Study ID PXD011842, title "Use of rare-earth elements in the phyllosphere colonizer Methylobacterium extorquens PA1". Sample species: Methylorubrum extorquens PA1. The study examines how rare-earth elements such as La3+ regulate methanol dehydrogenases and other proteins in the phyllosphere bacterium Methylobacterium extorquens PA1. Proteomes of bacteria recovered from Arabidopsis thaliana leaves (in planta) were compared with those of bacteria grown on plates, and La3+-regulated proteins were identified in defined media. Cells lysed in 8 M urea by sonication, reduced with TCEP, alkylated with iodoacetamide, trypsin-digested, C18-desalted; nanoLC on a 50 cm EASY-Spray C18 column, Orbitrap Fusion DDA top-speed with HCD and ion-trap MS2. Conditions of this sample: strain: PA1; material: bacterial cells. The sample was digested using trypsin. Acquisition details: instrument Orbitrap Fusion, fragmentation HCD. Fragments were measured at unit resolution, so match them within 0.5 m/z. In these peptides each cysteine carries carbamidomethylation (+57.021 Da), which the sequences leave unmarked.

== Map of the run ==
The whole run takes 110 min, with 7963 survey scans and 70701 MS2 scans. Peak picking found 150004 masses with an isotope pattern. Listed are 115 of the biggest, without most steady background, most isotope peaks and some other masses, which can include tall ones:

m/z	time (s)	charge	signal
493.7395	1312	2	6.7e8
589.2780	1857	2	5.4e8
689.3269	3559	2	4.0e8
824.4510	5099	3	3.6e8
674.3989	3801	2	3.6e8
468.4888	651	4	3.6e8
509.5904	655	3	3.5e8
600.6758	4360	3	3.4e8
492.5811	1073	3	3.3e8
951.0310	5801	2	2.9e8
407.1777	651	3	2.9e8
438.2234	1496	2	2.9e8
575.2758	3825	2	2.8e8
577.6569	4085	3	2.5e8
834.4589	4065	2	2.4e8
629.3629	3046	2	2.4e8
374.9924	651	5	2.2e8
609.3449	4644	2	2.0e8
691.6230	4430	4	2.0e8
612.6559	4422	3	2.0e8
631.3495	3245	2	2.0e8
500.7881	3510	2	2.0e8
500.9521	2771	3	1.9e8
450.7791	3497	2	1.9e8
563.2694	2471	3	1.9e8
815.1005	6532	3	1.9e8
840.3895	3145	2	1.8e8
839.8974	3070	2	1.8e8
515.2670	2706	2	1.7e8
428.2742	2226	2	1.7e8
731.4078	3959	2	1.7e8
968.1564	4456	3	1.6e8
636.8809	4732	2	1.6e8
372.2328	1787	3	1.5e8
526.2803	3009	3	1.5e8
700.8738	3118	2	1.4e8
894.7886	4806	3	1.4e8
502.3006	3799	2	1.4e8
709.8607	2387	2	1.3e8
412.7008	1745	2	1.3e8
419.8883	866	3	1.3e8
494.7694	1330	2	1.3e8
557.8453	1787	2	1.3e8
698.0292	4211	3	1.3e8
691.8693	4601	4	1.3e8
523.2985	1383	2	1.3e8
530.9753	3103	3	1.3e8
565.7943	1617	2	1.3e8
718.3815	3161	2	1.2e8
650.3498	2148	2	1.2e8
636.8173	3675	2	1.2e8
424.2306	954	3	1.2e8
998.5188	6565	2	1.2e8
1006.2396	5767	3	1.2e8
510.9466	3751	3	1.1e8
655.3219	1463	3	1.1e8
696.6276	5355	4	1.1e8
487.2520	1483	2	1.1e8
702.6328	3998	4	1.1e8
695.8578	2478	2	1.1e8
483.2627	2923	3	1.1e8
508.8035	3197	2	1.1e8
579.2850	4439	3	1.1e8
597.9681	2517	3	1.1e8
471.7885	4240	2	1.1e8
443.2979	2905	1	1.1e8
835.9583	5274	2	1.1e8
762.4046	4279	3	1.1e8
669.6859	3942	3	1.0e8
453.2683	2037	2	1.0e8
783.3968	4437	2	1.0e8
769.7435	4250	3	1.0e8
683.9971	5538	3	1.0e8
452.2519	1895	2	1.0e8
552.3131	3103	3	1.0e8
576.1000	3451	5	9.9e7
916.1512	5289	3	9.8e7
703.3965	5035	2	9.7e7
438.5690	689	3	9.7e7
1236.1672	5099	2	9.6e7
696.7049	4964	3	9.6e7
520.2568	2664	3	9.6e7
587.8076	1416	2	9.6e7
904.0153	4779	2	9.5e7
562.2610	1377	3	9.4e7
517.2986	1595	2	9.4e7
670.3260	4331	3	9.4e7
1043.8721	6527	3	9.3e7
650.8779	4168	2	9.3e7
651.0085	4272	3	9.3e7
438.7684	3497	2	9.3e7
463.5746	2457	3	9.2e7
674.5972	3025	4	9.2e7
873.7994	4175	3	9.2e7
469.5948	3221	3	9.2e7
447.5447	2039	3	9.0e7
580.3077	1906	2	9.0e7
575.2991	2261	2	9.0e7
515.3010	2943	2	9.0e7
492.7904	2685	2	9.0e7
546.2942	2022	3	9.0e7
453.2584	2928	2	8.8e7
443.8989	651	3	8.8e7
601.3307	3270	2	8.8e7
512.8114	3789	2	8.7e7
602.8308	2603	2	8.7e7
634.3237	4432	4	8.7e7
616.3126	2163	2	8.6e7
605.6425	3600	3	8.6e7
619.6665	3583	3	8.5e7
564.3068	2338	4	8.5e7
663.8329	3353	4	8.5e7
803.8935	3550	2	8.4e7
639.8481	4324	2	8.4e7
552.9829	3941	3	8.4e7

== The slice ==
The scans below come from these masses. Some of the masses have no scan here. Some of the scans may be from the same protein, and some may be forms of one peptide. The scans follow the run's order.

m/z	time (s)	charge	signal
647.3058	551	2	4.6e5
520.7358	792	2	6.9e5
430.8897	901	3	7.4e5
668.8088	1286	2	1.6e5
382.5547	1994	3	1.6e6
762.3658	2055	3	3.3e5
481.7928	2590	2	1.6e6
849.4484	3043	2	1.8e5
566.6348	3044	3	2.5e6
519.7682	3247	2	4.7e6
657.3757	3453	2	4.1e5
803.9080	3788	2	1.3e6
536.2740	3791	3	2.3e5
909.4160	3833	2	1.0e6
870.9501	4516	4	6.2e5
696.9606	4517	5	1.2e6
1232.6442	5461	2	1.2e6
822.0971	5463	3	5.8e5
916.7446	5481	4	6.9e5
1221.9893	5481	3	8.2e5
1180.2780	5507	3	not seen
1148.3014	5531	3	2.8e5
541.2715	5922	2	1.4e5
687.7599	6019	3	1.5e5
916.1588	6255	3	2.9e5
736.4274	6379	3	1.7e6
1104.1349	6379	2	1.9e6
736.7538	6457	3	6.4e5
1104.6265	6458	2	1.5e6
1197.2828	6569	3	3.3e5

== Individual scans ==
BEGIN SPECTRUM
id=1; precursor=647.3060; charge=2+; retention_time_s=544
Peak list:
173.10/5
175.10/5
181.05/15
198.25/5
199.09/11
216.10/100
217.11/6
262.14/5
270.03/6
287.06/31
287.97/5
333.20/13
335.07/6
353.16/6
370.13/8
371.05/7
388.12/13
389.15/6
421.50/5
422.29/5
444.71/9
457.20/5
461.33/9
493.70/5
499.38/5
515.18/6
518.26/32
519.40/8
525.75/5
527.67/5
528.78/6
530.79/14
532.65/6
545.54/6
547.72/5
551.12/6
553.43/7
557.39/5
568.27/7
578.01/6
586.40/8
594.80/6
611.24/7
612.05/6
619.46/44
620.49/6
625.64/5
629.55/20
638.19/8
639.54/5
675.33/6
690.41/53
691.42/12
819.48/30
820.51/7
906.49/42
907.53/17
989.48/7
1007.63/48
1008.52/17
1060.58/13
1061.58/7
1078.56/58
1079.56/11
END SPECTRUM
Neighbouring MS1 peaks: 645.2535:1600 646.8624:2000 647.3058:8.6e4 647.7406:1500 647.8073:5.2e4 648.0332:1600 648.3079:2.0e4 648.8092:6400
Peptide: SQATSEATGQASR (almost certain)
Protein: Protein HflK (BK022_00535, A0A1S1PE74, Methylorubrum extorquens)
Marked peaks: 175.10 = y1, 198.25 = b2-H2O, 199.09 = b2-NH3, 216.10 = b2, 262.14 = y2, 287.06 = b3, 333.20 = y3, 370.13 = b4-H2O, 388.12 = b4, 444.71 = y9-H2O 2+, 457.20 = b5-H2O, 461.33 = y4, 518.26 = y5, 519.40 = y5 isotope, 530.79 = y11-H2O 2+, 586.40 = b6-H2O, 619.46 = y6, 620.49 = y6 isotope, 675.33 = b7, 690.41 = y7, 691.42 = y7 isotope, 819.48 = y8, 820.51 = y8 isotope, 906.49 = y9, 907.53 = y9 isotope, 989.48 = y10-H2O, 1007.63 = y10, 1008.52 = y10 isotope, 1060.58 = y11-H2O, 1078.56 = y11, 1079.56 = y11 isotope

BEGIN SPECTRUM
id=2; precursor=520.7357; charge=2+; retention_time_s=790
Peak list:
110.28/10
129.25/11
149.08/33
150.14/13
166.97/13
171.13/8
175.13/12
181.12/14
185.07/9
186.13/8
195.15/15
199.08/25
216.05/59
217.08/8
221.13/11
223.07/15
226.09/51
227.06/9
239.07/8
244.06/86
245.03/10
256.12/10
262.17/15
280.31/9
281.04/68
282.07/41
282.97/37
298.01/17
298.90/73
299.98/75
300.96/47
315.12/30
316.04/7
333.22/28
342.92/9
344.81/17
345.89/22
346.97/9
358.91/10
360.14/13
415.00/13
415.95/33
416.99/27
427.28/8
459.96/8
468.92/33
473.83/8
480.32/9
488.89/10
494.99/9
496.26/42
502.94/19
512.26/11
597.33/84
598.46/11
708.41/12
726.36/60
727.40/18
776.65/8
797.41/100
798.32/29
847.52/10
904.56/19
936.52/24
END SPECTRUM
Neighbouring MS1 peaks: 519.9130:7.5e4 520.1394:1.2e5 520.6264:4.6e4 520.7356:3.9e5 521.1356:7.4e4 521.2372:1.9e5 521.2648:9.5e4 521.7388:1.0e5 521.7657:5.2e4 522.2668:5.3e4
Peptide: NEAETYASR (almost certain)
Protein: Protein HflK (BK022_00535, A0A1S1PE74, Methylorubrum extorquens)
Marked peaks: 175.13 = y1, 216.05 = a2, 226.09 = b2-H2O, 244.06 = b2, 262.17 = y2, 315.12 = b3, 333.22 = y3, 427.28 = b4-NH3, 496.26 = y4, 597.33 = y5, 598.46 = y5 isotope, 708.41 = b6 or y6-H2O, 726.36 = y6, 727.40 = y6 isotope, 797.41 = y7, 798.32 = y7 isotope

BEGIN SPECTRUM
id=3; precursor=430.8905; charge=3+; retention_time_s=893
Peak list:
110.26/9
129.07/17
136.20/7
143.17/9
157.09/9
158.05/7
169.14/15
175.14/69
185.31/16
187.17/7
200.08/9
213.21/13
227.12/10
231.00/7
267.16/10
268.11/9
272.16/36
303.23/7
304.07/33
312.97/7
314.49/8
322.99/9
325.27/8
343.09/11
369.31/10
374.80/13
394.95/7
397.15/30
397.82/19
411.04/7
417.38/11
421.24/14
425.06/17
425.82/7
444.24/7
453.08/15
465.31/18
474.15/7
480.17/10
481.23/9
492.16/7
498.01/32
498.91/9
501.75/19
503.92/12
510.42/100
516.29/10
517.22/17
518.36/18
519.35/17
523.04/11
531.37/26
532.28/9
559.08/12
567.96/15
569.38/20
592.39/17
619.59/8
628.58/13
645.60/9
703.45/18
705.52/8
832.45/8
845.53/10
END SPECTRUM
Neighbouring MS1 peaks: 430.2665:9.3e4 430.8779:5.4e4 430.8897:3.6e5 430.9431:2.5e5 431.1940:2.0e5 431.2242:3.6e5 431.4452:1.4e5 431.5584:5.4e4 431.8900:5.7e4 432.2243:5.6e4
Peptide: RDPEAIRYDR (almost certain)
Protein: Uridylate kinase (pyrH, B7KZG2, Methylorubrum extorquens)
Marked peaks: 129.07 = a1, 136.20 = imm. Y, 157.09 = y1-H2O, 175.14 = y1, 185.31 = b3 2+, 272.16 = b2, 369.31 = b3, 397.15 = y6 2+, 425.06 = p-H2O 3+, 453.08 = y3, 480.17 = b4-H2O, 498.01 = b4, 498.91 = b4 isotope, 510.42 = y8 2+, 559.08 = b9 2+ or y9-H2O 2+, 567.96 = y9 2+, 569.38 = b5

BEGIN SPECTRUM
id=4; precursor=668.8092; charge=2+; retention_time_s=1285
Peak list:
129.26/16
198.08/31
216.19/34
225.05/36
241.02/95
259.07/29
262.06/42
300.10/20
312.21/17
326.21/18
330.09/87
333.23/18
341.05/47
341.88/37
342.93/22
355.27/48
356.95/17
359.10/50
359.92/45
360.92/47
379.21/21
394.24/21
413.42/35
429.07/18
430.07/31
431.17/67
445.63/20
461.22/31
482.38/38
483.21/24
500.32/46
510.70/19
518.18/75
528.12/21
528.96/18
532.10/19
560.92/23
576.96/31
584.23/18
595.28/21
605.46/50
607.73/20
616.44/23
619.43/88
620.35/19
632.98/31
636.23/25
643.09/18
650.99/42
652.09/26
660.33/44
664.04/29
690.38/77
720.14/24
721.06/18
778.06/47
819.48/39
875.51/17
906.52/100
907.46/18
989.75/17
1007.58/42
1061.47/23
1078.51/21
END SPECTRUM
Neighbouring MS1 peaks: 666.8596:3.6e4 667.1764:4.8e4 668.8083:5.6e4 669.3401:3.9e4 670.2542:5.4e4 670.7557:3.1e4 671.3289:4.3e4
Against scan 1, this peptide measures about 43.01 Da heavier. The peaks in common include that scan's y3, y4, y6, y7, y8, y9, y10 and y11. Moved by the same mass: scan 1's b2 to 259.07, b3 to 330.09, b4 to 431.17.
Peptide: [Carbamyl]-SQATSEATGQASR (highly likely)
Protein: Protein HflK (BK022_00535, A0A1S1PE74, Methylorubrum extorquens)
Marked peaks: 259.07 = b2, 262.06 = y2, 312.21 = b3-H2O, 330.09 = b3, 333.23 = y3, 431.17 = b4, 461.22 = y4, 500.32 = b5-H2O or y5-H2O, 518.18 = b5 or y5, 619.43 = y6, 620.35 = y6 isotope, 690.38 = y7, 819.48 = y8, 906.52 = y9, 907.46 = y9 isotope, 1007.58 = y10, 1061.47 = y11-NH3, 1078.51 = y11

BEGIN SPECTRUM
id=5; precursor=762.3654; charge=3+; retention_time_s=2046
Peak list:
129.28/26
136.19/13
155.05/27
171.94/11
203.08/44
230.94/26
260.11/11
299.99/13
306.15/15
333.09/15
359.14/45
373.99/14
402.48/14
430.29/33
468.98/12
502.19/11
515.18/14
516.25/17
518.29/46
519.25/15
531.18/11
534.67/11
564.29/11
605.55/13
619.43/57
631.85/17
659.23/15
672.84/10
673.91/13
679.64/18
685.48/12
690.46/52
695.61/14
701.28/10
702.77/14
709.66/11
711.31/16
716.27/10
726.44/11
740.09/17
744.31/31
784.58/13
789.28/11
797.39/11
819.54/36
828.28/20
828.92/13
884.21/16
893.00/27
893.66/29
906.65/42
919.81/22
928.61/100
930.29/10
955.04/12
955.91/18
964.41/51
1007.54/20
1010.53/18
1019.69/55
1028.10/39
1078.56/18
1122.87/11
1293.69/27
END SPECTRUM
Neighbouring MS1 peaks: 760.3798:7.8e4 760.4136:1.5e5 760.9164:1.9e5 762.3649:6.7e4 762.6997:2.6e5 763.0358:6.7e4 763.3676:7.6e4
Against scan 1, the neutral mass is about 991.48 Da heavier. The peaks in common include that scan's y5, y6, y7, y8, y9, y10 and y11.
Peptide: VMQAAEAYKSQATSEATGQASR (almost certain)
Protein: Protein HflK (BK022_00535, A0A1S1PE74, Methylorubrum extorquens)
Marked peaks: 136.19 = imm. Y, 203.08 = a2, 359.14 = b3, 430.29 = b4, 518.29 = y5, 519.25 = y5 isotope, 619.43 = y6, 690.46 = y7, 701.28 = b7, 711.31 = y14 2+, 819.54 = y8, 893.00 = y17 2+, 906.65 = y9, 928.61 = y18 2+, 955.04 = y19-H2O 2+, 964.41 = y19 2+, 1007.54 = y10, 1028.10 = y20 2+, 1078.56 = y11, 1293.69 = y13

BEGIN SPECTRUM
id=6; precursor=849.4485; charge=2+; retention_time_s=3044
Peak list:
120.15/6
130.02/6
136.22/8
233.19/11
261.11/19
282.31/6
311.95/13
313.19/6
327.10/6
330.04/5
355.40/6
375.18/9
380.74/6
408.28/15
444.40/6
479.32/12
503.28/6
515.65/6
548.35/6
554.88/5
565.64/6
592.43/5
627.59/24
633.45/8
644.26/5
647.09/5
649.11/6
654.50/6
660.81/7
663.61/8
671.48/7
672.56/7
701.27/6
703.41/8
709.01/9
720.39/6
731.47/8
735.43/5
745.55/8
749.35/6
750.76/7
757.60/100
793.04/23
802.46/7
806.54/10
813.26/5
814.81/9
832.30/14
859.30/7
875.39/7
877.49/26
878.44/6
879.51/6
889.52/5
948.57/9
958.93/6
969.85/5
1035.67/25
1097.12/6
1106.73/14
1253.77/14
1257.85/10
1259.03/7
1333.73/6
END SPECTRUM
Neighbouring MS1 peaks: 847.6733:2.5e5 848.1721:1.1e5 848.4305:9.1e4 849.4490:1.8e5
Peptide: LAPYFASAPSKAEAFK (almost certain)
Protein: ABC-type nitrate/sulfonate/bicarbonate transport systems periplasmic components-like protein (Mchl_4846, B7KSE4, Methylorubrum extorquens)
Marked peaks: 120.15 = imm. F, 136.22 = imm. Y, 282.31 = b3, 548.35 = y5-NH3, 592.43 = b5, 627.59 = y12 2+, 663.61 = b6, 709.01 = y13 2+, 757.60 = y14 2+, 793.04 = y15 2+, 877.49 = y8, 878.44 = y8 isotope, 948.57 = y9, 1035.67 = y10, 1106.73 = y11, 1253.77 = y12, 1333.73 = b13

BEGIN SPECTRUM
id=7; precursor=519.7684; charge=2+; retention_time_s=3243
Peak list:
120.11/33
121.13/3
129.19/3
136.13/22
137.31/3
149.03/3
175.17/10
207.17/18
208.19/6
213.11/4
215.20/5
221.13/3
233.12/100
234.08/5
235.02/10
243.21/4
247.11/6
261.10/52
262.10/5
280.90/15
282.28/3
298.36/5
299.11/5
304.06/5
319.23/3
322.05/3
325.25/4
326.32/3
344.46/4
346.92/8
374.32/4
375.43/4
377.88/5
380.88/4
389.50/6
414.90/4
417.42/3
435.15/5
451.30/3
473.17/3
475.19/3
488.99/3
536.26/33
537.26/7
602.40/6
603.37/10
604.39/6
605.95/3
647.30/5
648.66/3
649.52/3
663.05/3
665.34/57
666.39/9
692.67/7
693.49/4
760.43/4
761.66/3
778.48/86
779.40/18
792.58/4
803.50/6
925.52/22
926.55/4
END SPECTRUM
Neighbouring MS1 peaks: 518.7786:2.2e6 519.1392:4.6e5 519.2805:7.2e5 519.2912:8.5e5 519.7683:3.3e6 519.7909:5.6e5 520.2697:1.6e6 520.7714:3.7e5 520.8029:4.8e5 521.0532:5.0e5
Peptide: IFLETMER (almost certain)
Protein: Protein HflK (BK022_00535, A0A1S1PE74, Methylorubrum extorquens)
Marked peaks: 120.11 = imm. F, 175.17 = y1, 233.12 = a2, 243.21 = b2-H2O, 261.10 = b2, 374.32 = b3, 435.15 = y3, 536.26 = y4, 537.26 = y4 isotope, 604.39 = b5, 647.30 = y5-H2O, 665.34 = y5, 666.39 = y5 isotope, 760.43 = y6-H2O, 778.48 = y6, 779.40 = y6 isotope, 925.52 = y7, 926.55 = y7 isotope

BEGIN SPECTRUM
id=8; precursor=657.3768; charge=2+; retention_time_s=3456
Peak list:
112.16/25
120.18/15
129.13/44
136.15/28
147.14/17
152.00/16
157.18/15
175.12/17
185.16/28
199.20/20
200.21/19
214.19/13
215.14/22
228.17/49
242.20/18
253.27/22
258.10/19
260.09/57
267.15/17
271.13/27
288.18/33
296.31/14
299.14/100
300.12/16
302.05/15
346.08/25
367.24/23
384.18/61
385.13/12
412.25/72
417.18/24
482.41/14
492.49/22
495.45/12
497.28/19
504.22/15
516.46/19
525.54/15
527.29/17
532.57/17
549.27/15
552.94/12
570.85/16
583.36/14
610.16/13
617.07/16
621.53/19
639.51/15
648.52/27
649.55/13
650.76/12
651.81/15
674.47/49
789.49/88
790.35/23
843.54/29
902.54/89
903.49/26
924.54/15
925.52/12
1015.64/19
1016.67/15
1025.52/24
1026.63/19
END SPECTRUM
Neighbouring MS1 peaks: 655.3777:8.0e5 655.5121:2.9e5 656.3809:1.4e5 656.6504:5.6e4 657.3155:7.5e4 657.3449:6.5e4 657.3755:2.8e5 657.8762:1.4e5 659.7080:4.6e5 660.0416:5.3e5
Peptide: GGIALIDGTVAAQK (almost certain)
Protein: DNA helicase RecQ (BK022_04245, A0A1S1PAM2, Methylorubrum extorquens)
Marked peaks: 129.13 = y1-H2O, 147.14 = y1, 228.17 = b3, 258.10 = y2-NH3, 271.13 = a4, 299.14 = b4, 346.08 = y3, 384.18 = a5, 412.25 = b5, 417.18 = y4, 497.28 = a6, 516.46 = y5, 525.54 = b6, 648.52 = p-H2O 2+, 674.47 = y7, 789.49 = y8, 790.35 = y8 isotope, 902.54 = y9, 903.49 = y9 isotope, 1015.64 = y10, 1016.67 = y10 isotope

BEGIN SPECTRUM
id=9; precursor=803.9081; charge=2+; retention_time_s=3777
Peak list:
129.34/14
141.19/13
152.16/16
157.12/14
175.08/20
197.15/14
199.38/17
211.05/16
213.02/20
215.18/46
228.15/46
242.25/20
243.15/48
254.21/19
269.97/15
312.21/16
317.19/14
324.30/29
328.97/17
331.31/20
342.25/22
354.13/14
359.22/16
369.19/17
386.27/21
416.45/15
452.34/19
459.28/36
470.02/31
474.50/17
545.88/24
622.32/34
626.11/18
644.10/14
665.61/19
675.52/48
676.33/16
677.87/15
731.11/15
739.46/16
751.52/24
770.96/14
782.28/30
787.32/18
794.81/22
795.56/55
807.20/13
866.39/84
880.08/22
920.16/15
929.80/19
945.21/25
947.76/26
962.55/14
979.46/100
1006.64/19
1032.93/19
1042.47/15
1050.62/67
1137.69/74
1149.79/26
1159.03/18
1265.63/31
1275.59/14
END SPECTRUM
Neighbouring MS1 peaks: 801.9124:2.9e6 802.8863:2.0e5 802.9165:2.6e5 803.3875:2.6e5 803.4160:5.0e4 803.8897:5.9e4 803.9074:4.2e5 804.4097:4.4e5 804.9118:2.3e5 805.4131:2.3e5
Peptide: EIVQSALDEYGAGVR (almost certain)
Protein: Protein HflK (BK022_00535, A0A1S1PE74, Methylorubrum extorquens)
Marked peaks: 157.12 = y1-H2O, 175.08 = y1, 215.18 = a2, 243.15 = b2, 324.30 = b3-H2O, 331.31 = y3, 342.25 = b3, 452.34 = b4-H2O, 459.28 = y5, 622.32 = y6, 739.46 = y14 2+, 751.52 = y7, 794.81 = p-H2O 2+, 866.39 = y8, 979.46 = y9, 1050.62 = y10, 1137.69 = y11, 1265.63 = y12

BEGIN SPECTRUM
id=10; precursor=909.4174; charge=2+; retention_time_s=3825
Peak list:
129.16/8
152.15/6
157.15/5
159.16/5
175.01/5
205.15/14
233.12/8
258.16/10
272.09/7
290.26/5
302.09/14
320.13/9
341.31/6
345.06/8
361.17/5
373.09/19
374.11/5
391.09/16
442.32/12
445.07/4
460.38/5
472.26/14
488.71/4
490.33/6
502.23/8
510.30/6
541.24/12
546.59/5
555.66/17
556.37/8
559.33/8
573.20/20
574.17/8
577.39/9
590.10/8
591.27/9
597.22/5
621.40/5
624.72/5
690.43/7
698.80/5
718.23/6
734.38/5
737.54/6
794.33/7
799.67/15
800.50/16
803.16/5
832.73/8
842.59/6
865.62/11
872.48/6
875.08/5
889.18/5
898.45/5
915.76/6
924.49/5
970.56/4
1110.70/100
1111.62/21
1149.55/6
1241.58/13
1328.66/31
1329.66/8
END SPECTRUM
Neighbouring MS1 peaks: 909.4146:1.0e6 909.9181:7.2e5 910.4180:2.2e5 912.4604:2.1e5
Peptide: TMSAVSMPTICETYAR (almost certain)
Protein: Uridylate kinase (pyrH, B7KZG2, Methylorubrum extorquens)
Marked peaks: 157.15 = y1-H2O, 175.01 = y1, 205.15 = a2, 233.12 = b2, 302.09 = b3-H2O, 320.13 = b3, 373.09 = b4-H2O, 374.11 = b4-H2O isotope, 391.09 = b4, 472.26 = b5-H2O, 490.33 = b5, 510.30 = y4, 555.66 = y9 2+, 559.33 = b6-H2O, 577.39 = b6, 690.43 = b7-H2O, 799.67 = y6, 1110.70 = y9, 1111.62 = y9 isotope, 1241.58 = y10, 1328.66 = y11, 1329.66 = y11 isotope

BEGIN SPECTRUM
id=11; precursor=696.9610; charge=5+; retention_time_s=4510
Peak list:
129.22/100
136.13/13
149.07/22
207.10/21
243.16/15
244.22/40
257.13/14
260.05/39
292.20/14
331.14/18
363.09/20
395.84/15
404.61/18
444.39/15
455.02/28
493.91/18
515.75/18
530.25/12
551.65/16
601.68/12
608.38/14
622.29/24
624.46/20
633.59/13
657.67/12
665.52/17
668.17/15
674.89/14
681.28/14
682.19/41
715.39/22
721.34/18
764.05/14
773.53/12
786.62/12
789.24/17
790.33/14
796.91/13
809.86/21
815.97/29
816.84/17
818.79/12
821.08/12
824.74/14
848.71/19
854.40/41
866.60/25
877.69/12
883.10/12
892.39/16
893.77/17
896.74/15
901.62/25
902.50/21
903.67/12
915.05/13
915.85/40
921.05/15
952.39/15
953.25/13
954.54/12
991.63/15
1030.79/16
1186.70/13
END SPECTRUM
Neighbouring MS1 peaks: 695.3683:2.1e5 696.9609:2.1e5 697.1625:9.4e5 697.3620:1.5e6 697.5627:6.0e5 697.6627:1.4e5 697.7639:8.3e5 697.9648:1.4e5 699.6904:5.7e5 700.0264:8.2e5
Peptide: MQAYQVSIGTLDKEAPTDGLFDAKPFDAVKKP (almost certain)
Protein: ABC-type nitrate/sulfonate/bicarbonate transport systems periplasmic components-like protein (Mchl_4846, B7KSE4, Methylorubrum extorquens)
Marked peaks: 136.13 = imm. Y, 243.16 = b2-NH3, 244.22 = y2, 260.05 = b2, 331.14 = b3, 608.38 = y11 2+, 622.29 = b5, 682.19 = y12 2+, 721.34 = b6, 764.05 = y21 3+, 824.74 = y15 2+, 854.40 = y24 3+, 901.62 = y8

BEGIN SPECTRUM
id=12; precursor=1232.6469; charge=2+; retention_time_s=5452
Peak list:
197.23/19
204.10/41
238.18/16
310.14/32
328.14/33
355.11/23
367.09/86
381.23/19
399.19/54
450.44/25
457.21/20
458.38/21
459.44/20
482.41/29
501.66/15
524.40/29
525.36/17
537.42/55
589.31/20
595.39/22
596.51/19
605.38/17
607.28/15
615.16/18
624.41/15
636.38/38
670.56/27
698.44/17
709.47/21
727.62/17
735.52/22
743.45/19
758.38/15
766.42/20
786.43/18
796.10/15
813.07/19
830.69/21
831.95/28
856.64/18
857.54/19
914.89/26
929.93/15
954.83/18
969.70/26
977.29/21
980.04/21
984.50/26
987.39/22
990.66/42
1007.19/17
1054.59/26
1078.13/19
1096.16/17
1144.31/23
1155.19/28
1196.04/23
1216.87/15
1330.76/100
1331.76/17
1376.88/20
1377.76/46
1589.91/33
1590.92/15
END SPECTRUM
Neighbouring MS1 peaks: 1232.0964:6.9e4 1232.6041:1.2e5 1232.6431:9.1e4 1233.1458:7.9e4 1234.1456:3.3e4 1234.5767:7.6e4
Peptide: ITLIATGGEMFPDQPGTVVAVYGK (almost certain)
Protein: ABC-type nitrate/sulfonate/bicarbonate transport systems periplasmic components-like protein (Mchl_4846, B7KSE4, Methylorubrum extorquens)
Marked peaks: 197.23 = b2-H2O, 204.10 = y2, 310.14 = b3-H2O, 328.14 = b3, 367.09 = y3, 537.42 = y5, 595.39 = b6-H2O, 636.38 = y6, 670.56 = b7, 709.47 = b8-H2O, 727.62 = b8, 735.52 = y7, 856.64 = b9, 969.70 = b10-H2O, 977.29 = y19 2+, 987.39 = b10, 990.66 = y10, 1330.76 = y13, 1331.76 = y13 isotope

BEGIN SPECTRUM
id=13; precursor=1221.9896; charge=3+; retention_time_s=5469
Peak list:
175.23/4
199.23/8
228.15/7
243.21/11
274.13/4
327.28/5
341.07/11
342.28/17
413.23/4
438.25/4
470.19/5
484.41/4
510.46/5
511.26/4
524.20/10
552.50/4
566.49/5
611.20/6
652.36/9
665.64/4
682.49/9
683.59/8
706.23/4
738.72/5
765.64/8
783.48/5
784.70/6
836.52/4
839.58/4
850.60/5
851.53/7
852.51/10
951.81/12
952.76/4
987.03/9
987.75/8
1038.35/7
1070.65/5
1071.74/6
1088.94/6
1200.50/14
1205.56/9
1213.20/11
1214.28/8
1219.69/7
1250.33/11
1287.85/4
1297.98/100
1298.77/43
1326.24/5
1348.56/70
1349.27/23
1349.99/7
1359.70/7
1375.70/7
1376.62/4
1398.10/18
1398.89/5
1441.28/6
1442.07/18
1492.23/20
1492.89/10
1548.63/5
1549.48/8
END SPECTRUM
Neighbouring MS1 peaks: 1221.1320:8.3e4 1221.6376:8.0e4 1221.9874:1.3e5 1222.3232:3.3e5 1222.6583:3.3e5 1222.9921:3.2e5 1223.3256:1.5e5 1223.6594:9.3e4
Peptide: IEVVQLTSVTPPPEVRPAFIDVNAAQQYAQQVR (highly likely)
Protein: Protein HflK (BK022_00535, A0A1S1PE74, Methylorubrum extorquens)
Marked peaks: 175.23 = y1, 243.21 = b2, 274.13 = y2, 342.28 = b3, 552.50 = b5-NH3, 682.49 = b6, 765.64 = b7-H2O, 783.48 = b7, 852.51 = b8-H2O, 1038.35 = y18 2+, 1070.65 = b10, 1200.50 = y21 2+, 1297.98 = y23 2+, 1348.56 = y24 2+, 1375.70 = y12, 1376.62 = y12 isotope, 1398.10 = y25 2+, 1441.28 = y26 2+, 1492.23 = y27 2+, 1548.63 = y28 2+

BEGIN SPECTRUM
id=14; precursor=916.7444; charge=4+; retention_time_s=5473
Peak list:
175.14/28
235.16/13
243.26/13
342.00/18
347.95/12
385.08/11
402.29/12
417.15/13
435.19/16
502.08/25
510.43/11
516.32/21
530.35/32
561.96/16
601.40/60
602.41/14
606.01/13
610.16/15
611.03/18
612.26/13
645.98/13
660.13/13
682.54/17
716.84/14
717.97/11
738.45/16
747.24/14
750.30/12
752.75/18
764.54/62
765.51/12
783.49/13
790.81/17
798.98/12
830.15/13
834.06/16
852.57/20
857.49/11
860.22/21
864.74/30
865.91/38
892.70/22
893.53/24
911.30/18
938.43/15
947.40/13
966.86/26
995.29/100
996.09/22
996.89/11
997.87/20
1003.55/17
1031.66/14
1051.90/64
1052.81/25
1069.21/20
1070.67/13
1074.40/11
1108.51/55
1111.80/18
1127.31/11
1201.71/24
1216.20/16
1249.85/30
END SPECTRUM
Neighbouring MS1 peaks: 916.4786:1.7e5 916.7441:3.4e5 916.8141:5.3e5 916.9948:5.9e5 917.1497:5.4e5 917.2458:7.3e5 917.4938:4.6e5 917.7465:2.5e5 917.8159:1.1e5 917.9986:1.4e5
Same neutral mass as scan 13, at another charge and at about the same time. Recurring here: that scan's b2, b6, b7, b10 and y1.
Peptide: IEVVQLTSVTPPPEVRPAFIDVNAAQQYAQQVR (highly likely)
Protein: Protein HflK (BK022_00535, A0A1S1PE74, Methylorubrum extorquens)
Marked peaks: 175.14 = y1, 243.26 = b2, 402.29 = y3, 530.35 = y4, 601.40 = y5, 602.41 = y5 isotope, 682.54 = b6, 764.54 = y6, 783.49 = b7, 852.57 = b8-H2O, 865.91 = y23 3+, 995.29 = y27 3+, 1003.55 = y8-NH3, 1070.67 = b10, 1108.51 = y30 3+

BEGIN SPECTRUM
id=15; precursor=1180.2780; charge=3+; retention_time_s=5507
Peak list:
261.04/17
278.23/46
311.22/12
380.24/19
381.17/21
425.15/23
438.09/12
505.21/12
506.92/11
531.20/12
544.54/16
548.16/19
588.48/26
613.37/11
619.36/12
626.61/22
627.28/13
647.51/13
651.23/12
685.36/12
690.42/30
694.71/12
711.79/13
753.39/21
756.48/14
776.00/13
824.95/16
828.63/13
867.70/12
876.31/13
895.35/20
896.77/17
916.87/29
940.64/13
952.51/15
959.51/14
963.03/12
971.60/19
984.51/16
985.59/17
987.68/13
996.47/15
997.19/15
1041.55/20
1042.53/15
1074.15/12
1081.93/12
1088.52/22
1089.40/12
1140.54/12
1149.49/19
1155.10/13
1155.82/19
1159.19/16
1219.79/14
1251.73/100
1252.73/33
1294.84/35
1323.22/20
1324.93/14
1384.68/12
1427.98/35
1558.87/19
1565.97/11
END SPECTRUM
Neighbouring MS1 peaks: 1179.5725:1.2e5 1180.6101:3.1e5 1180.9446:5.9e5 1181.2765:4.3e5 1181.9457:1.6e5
Peptide: YNFPYPIGSVQKPNVGIVNSIPIGYMAAGNTTR (highly likely)
Protein: Protein HflK (BK022_00535, A0A1S1PE74, Methylorubrum extorquens)
Marked peaks: 261.04 = b2-NH3, 278.23 = b2, 425.15 = b3, 505.21 = b4-NH3, 548.16 = y5, 619.36 = y6, 626.61 = y12 2+, 685.36 = b5, 690.42 = y7, 895.35 = b7, 952.51 = b8, 984.51 = y9, 987.68 = b18 2+, 1041.55 = y10, 1042.53 = y10 isotope, 1251.73 = y12, 1252.73 = y12 isotope, 1427.98 = y28 2+, 1565.97 = y15

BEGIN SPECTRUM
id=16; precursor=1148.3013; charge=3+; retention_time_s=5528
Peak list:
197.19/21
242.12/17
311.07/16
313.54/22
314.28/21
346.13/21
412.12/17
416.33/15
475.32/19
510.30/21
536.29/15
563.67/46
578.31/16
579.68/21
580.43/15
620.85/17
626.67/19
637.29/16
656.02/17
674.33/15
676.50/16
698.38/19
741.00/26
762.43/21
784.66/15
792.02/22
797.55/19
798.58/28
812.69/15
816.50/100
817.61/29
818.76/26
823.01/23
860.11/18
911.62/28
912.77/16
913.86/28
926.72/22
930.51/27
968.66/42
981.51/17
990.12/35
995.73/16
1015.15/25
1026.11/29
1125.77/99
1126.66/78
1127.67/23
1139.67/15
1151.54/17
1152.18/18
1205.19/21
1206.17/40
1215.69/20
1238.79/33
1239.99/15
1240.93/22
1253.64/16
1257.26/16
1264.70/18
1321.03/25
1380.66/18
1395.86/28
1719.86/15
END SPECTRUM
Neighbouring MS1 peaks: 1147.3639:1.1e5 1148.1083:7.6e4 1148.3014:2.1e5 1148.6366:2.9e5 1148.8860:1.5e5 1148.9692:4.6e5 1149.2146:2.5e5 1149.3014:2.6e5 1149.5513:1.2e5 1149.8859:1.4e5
Peptide: VLGSVNKVIIDQNGGVAGANAAGVLPVLPLMENGR (highly likely)
Protein: Protein HflK (BK022_00535, A0A1S1PE74, Methylorubrum extorquens)
Marked peaks: 242.12 = a3, 346.13 = y3, 475.32 = y4, 563.67 = y10 2+, 698.38 = b7, 797.55 = b8, 816.50 = y7, 817.61 = y7 isotope, 911.62 = y8-H2O, 912.77 = y8-H2O isotope, 1125.77 = y10, 1126.66 = y10 isotope, 1238.79 = y11, 1380.66 = b13

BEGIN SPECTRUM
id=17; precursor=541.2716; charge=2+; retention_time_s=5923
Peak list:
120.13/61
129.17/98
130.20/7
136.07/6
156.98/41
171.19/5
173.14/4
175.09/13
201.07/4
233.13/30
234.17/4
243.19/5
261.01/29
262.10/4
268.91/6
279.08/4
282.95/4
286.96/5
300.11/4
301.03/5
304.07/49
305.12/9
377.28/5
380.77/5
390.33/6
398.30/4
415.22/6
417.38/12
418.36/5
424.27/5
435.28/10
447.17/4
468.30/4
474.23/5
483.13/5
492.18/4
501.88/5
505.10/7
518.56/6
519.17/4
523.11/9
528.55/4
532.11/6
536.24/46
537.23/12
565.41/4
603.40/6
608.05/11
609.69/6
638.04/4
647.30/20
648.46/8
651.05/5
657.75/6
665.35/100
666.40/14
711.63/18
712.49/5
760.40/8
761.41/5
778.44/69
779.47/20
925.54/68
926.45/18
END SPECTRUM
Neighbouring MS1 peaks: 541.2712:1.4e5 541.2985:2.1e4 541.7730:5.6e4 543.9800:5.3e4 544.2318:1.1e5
Against scan 7, the neutral mass is about 43.01 Da heavier. The peaks in common include that scan's y1, y3, y4, y5, y6 and y7. Shifted by that mass: that scan's b3 to 417.38, b5 to 647.30.
Peptide: [Carbamyl]-IFLETMER (highly likely)
Protein: Protein HflK (BK022_00535, A0A1S1PE74, Methylorubrum extorquens)
Marked peaks: 120.13 = imm. F, 129.17 = a1, 156.98 = b1, 175.09 = y1, 304.07 = y2 or b2, 417.38 = b3, 418.36 = b3 isotope, 435.28 = y3, 519.17 = y4-NH3, 536.24 = y4, 537.23 = y4 isotope, 647.30 = b5, 648.46 = b5 isotope, 665.35 = y5, 666.40 = y5 isotope, 760.40 = b6-H2O or y6-H2O, 778.44 = y6, 779.47 = y6 isotope, 925.54 = y7, 926.45 = y7 isotope

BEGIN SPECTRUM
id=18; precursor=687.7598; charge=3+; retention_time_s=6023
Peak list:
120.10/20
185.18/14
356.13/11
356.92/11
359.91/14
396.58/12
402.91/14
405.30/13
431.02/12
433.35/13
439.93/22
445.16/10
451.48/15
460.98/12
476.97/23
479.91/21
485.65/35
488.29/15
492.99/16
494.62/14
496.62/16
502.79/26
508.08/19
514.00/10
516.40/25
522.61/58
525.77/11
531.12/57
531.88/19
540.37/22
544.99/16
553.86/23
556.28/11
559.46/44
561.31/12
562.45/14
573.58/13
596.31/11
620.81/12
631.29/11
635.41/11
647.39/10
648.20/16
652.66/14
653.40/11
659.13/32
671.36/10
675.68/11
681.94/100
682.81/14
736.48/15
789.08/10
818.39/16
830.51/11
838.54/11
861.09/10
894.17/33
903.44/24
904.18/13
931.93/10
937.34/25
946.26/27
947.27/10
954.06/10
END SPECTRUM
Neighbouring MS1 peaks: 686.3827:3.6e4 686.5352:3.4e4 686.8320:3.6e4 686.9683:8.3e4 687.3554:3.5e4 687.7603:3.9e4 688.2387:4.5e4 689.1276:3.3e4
Peptide: no reliable match

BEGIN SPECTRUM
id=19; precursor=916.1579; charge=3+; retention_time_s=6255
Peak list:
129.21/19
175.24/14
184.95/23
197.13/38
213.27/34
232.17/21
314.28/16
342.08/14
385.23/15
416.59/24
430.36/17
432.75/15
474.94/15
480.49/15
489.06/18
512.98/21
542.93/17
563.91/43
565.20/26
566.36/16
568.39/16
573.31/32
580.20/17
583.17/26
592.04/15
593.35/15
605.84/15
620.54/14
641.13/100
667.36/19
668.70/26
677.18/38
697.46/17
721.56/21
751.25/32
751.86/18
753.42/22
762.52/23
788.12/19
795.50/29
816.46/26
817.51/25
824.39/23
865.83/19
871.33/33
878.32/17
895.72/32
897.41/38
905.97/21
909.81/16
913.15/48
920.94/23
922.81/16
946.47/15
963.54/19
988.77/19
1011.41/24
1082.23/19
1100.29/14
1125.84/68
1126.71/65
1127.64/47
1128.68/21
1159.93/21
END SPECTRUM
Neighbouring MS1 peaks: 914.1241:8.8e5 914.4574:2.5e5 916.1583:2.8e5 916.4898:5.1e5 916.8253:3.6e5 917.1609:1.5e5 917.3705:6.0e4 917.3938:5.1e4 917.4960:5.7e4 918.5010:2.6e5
Peptide: VIIDQN[Deamidated]GGVAGANAAGVLPVLPLMENGR (about even); VIIDQNGGVAGANAAGVLPVLPLMEN[Deamidated]GR (less likely)
Protein: Protein HflK (BK022_00535, A0A1S1PE74, Methylorubrum extorquens), if the peptide is right
Marked peaks (best match): 175.24 = y1, 213.27 = b2, 232.17 = y2, 641.13 = b14 2+, 667.36 = b6-NH3, 677.18 = b15 2+, 816.46 = y7, 897.41 = b9, 909.81 = b20 2+, 1125.84 = y10

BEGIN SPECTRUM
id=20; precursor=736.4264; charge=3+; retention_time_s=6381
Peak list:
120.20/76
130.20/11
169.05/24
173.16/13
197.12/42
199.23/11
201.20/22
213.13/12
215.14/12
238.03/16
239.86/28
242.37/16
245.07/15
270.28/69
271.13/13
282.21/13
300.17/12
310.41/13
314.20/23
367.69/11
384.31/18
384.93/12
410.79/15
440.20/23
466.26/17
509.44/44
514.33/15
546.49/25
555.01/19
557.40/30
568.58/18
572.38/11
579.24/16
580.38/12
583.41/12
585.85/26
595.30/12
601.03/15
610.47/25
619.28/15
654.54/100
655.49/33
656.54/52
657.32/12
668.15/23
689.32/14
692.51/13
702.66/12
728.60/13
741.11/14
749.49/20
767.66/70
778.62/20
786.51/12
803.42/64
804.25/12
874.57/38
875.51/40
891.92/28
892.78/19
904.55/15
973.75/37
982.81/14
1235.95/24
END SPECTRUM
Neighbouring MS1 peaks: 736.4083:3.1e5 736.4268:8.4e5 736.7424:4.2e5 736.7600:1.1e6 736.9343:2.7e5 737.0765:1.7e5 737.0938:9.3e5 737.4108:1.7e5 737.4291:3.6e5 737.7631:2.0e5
Peptide: IGVIPVIGAAPVFVANGEGWLK (almost certain)
Protein: ABC-type nitrate/sulfonate/bicarbonate transport systems periplasmic components-like protein (Mchl_4846, B7KSE4, Methylorubrum extorquens)
Marked peaks: 120.20 = imm. F, 130.20 = y1-NH3, 242.37 = a3 or y2-H2O, 270.28 = b3, 610.47 = y11 2+, 689.32 = y6, 692.51 = b7, 749.49 = b8 or y15-H2O 2+, 786.51 = y7-NH3, 803.42 = y7, 804.25 = y7 isotope, 874.57 = y8, 973.75 = y9

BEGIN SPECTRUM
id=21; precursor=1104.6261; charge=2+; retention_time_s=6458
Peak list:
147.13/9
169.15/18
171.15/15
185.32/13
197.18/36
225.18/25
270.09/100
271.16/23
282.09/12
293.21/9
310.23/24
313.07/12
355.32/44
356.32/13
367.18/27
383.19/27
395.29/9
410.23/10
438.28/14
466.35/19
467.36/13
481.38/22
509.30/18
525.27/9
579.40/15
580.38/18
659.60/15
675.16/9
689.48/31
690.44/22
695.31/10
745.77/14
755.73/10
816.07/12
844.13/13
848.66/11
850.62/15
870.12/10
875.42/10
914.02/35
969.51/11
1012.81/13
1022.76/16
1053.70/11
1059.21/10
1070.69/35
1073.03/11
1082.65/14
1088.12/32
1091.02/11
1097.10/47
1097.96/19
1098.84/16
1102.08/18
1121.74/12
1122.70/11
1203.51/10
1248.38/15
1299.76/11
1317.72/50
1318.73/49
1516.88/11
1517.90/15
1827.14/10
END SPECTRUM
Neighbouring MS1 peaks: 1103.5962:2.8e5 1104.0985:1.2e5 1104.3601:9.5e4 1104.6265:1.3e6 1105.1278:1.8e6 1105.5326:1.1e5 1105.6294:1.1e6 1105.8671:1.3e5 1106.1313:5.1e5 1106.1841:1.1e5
Peptide: IGVIPVIGAAPVFVAN[Deamidated]GEGWLK (highly likely)
Protein: ABC-type nitrate/sulfonate/bicarbonate transport systems periplasmic components-like protein (Mchl_4846, B7KSE4, Methylorubrum extorquens)
Marked peaks: 147.13 = y1, 171.15 = b2, 270.09 = b3, 355.32 = a4, 383.19 = b4, 579.40 = b6, 659.60 = y12 2+, 689.48 = y6, 875.42 = y8, 1121.74 = y10, 1299.76 = y12-H2O, 1317.72 = y12, 1318.73 = y12 isotope, 1516.88 = y15

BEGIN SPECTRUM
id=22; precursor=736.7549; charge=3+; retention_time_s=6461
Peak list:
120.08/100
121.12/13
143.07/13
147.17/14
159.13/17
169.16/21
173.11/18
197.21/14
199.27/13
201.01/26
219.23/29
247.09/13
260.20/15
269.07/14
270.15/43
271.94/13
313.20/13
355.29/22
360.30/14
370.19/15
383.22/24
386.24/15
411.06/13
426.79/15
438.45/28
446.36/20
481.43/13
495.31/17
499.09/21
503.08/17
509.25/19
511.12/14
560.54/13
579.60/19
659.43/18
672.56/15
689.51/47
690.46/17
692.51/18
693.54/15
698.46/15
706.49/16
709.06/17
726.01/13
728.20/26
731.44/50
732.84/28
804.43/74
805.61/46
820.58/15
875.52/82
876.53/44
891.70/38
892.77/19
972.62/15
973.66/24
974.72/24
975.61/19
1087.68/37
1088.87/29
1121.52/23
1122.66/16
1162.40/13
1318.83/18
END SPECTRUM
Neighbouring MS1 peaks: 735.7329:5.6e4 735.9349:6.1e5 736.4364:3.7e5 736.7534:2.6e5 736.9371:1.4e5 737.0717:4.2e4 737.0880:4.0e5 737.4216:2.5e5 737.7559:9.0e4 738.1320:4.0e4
The same neutral mass as scan 21, in a different charge state and at about the same time. The peaks in common include scan 21's b3, b4, b6, y1, y6, y8, y10 and y12 2+.
Peptide: IGVIPVIGAAPVFVAN[Deamidated]GEGWLK (almost certain)
Protein: ABC-type nitrate/sulfonate/bicarbonate transport systems periplasmic components-like protein (Mchl_4846, B7KSE4, Methylorubrum extorquens)
Marked peaks: 120.08 = imm. F, 143.07 = a2, 147.17 = y1, 159.13 = imm. W, 260.20 = y2, 270.15 = b3, 355.29 = a4, 383.22 = b4, 438.45 = y8 2+, 446.36 = y3, 579.60 = b6, 659.43 = y12 2+, 689.51 = y6, 690.46 = y6 isotope, 692.51 = b7, 804.43 = y7, 805.61 = y7 isotope, 820.58 = b9, 875.52 = y8, 876.53 = y8 isotope, 891.70 = b10, 892.77 = b10 isotope, 1087.68 = b12, 1088.87 = b12 isotope, 1121.52 = y10, 1122.66 = y10 isotope

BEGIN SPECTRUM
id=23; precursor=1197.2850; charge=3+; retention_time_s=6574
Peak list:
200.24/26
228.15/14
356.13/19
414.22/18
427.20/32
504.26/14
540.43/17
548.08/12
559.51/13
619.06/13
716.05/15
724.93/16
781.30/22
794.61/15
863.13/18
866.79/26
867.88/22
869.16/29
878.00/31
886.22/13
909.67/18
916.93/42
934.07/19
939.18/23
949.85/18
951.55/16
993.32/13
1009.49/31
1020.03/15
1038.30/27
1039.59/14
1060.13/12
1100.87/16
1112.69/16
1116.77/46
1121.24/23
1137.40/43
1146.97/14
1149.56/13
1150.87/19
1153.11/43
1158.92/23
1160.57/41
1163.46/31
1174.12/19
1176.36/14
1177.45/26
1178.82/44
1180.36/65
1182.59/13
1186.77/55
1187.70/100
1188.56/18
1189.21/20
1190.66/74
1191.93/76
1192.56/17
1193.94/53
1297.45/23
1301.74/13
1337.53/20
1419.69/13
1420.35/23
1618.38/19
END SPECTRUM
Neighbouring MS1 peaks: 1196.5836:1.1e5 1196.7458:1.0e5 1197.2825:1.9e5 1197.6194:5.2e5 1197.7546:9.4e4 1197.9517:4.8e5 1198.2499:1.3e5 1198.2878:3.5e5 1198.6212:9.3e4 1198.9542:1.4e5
Peptide: NIQAILTNEQSSISQEVKEIVQSALDEYGAGVR (highly likely)
Protein: Protein HflK (BK022_00535, A0A1S1PE74, Methylorubrum extorquens)
Marked peaks: 200.24 = a2, 228.15 = b2, 356.13 = b3, 427.20 = b4, 540.43 = b5, 1137.40 = y11, 1163.46 = b21 2+, 1297.45 = y24 2+ or b24-H2O 2+, 1420.35 = b26 2+

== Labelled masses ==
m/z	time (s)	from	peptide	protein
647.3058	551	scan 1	SQATSEATGQASR	Protein HflK (A0A1S1PE74)
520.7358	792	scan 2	NEAETYASR	Protein HflK (A0A1S1PE74)
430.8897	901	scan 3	RDPEAIRYDR	pyrH
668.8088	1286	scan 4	[Carbamyl]-SQATSEATGQASR	Protein HflK (A0A1S1PE74)
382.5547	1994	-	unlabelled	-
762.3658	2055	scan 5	VMQAAEAYKSQATSEATGQASR	Protein HflK (A0A1S1PE74)
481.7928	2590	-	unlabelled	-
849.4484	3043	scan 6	LAPYFASAPSKAEAFK	ABC-type nitrate/sulfonate/bicarbonate transport systems periplasmic components-like protein (B7KSE4)
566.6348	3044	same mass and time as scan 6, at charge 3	LAPYFASAPSKAEAFK	ABC-type nitrate/sulfonate/bicarbonate transport systems periplasmic components-like protein (B7KSE4)
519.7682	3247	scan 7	IFLETMER	Protein HflK (A0A1S1PE74)
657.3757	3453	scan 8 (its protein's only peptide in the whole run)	GGIALIDGTVAAQK	DNA helicase RecQ (A0A1S1PAM2) (rests on one peptide)
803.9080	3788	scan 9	EIVQSALDEYGAGVR	Protein HflK (A0A1S1PE74)
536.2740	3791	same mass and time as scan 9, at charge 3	EIVQSALDEYGAGVR	Protein HflK (A0A1S1PE74)
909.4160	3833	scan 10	TMSAVSMPTICETYAR	pyrH
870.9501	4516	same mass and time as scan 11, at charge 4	MQAYQVSIGTLDKEAPTDGLFDAKPFDAVKKP	ABC-type nitrate/sulfonate/bicarbonate transport systems periplasmic components-like protein (B7KSE4)
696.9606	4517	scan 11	MQAYQVSIGTLDKEAPTDGLFDAKPFDAVKKP	ABC-type nitrate/sulfonate/bicarbonate transport systems periplasmic components-like protein (B7KSE4)
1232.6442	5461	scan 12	ITLIATGGEMFPDQPGTVVAVYGK	ABC-type nitrate/sulfonate/bicarbonate transport systems periplasmic components-like protein (B7KSE4)
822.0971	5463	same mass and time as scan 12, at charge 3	ITLIATGGEMFPDQPGTVVAVYGK	ABC-type nitrate/sulfonate/bicarbonate transport systems periplasmic components-like protein (B7KSE4)
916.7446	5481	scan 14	IEVVQLTSVTPPPEVRPAFIDVNAAQQYAQQVR	Protein HflK (A0A1S1PE74)
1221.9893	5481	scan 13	IEVVQLTSVTPPPEVRPAFIDVNAAQQYAQQVR	Protein HflK (A0A1S1PE74)
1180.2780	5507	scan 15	YNFPYPIGSVQKPNVGIVNSIPIGYMAAGNTTR	Protein HflK (A0A1S1PE74)
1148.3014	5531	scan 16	VLGSVNKVIIDQNGGVAGANAAGVLPVLPLMENGR	Protein HflK (A0A1S1PE74)
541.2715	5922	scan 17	[Carbamyl]-IFLETMER	Protein HflK (A0A1S1PE74)
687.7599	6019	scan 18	unlabelled	-
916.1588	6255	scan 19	VIIDQN[Deamidated]GGVAGANAAGVLPVLPLMENGR (only a guess)	Protein HflK (A0A1S1PE74), if the peptide is right
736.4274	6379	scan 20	IGVIPVIGAAPVFVANGEGWLK	ABC-type nitrate/sulfonate/bicarbonate transport systems periplasmic components-like protein (B7KSE4)
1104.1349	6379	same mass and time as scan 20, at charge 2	IGVIPVIGAAPVFVANGEGWLK	ABC-type nitrate/sulfonate/bicarbonate transport systems periplasmic components-like protein (B7KSE4)
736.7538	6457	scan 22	IGVIPVIGAAPVFVAN[Deamidated]GEGWLK	ABC-type nitrate/sulfonate/bicarbonate transport systems periplasmic components-like protein (B7KSE4)
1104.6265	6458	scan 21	IGVIPVIGAAPVFVAN[Deamidated]GEGWLK	ABC-type nitrate/sulfonate/bicarbonate transport systems periplasmic components-like protein (B7KSE4)
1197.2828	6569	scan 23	NIQAILTNEQSSISQEVKEIVQSALDEYGAGVR	Protein HflK (A0A1S1PE74)

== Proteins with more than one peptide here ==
- Scans 1, 2, 4, 5, 7, 9, 13, 14, 15, 16, 17 and 23: 9 peptides of Protein HflK (BK022_00535, A0A1S1PE74, Methylorubrum extorquens). These scans cover residues 110-142, 205-279, 291-312 and 331-373 of its 382 residues. Scan 19 may belong here too.
- Scans 3 and 10: 2 peptides of Uridylate kinase (pyrH, B7KZG2, Methylorubrum extorquens). These scans cover residues 103-118 and 176-185 of its 240 residues.
- Scans 6, 11, 12, 20, 21 and 22: 4 peptides of ABC-type nitrate/sulfonate/bicarbonate transport systems periplasmic components-like protein (Mchl_4846, B7KSE4, Methylorubrum extorquens). These scans cover residues 34-55, 120-135, 214-237 and 310-341 of its 341 residues.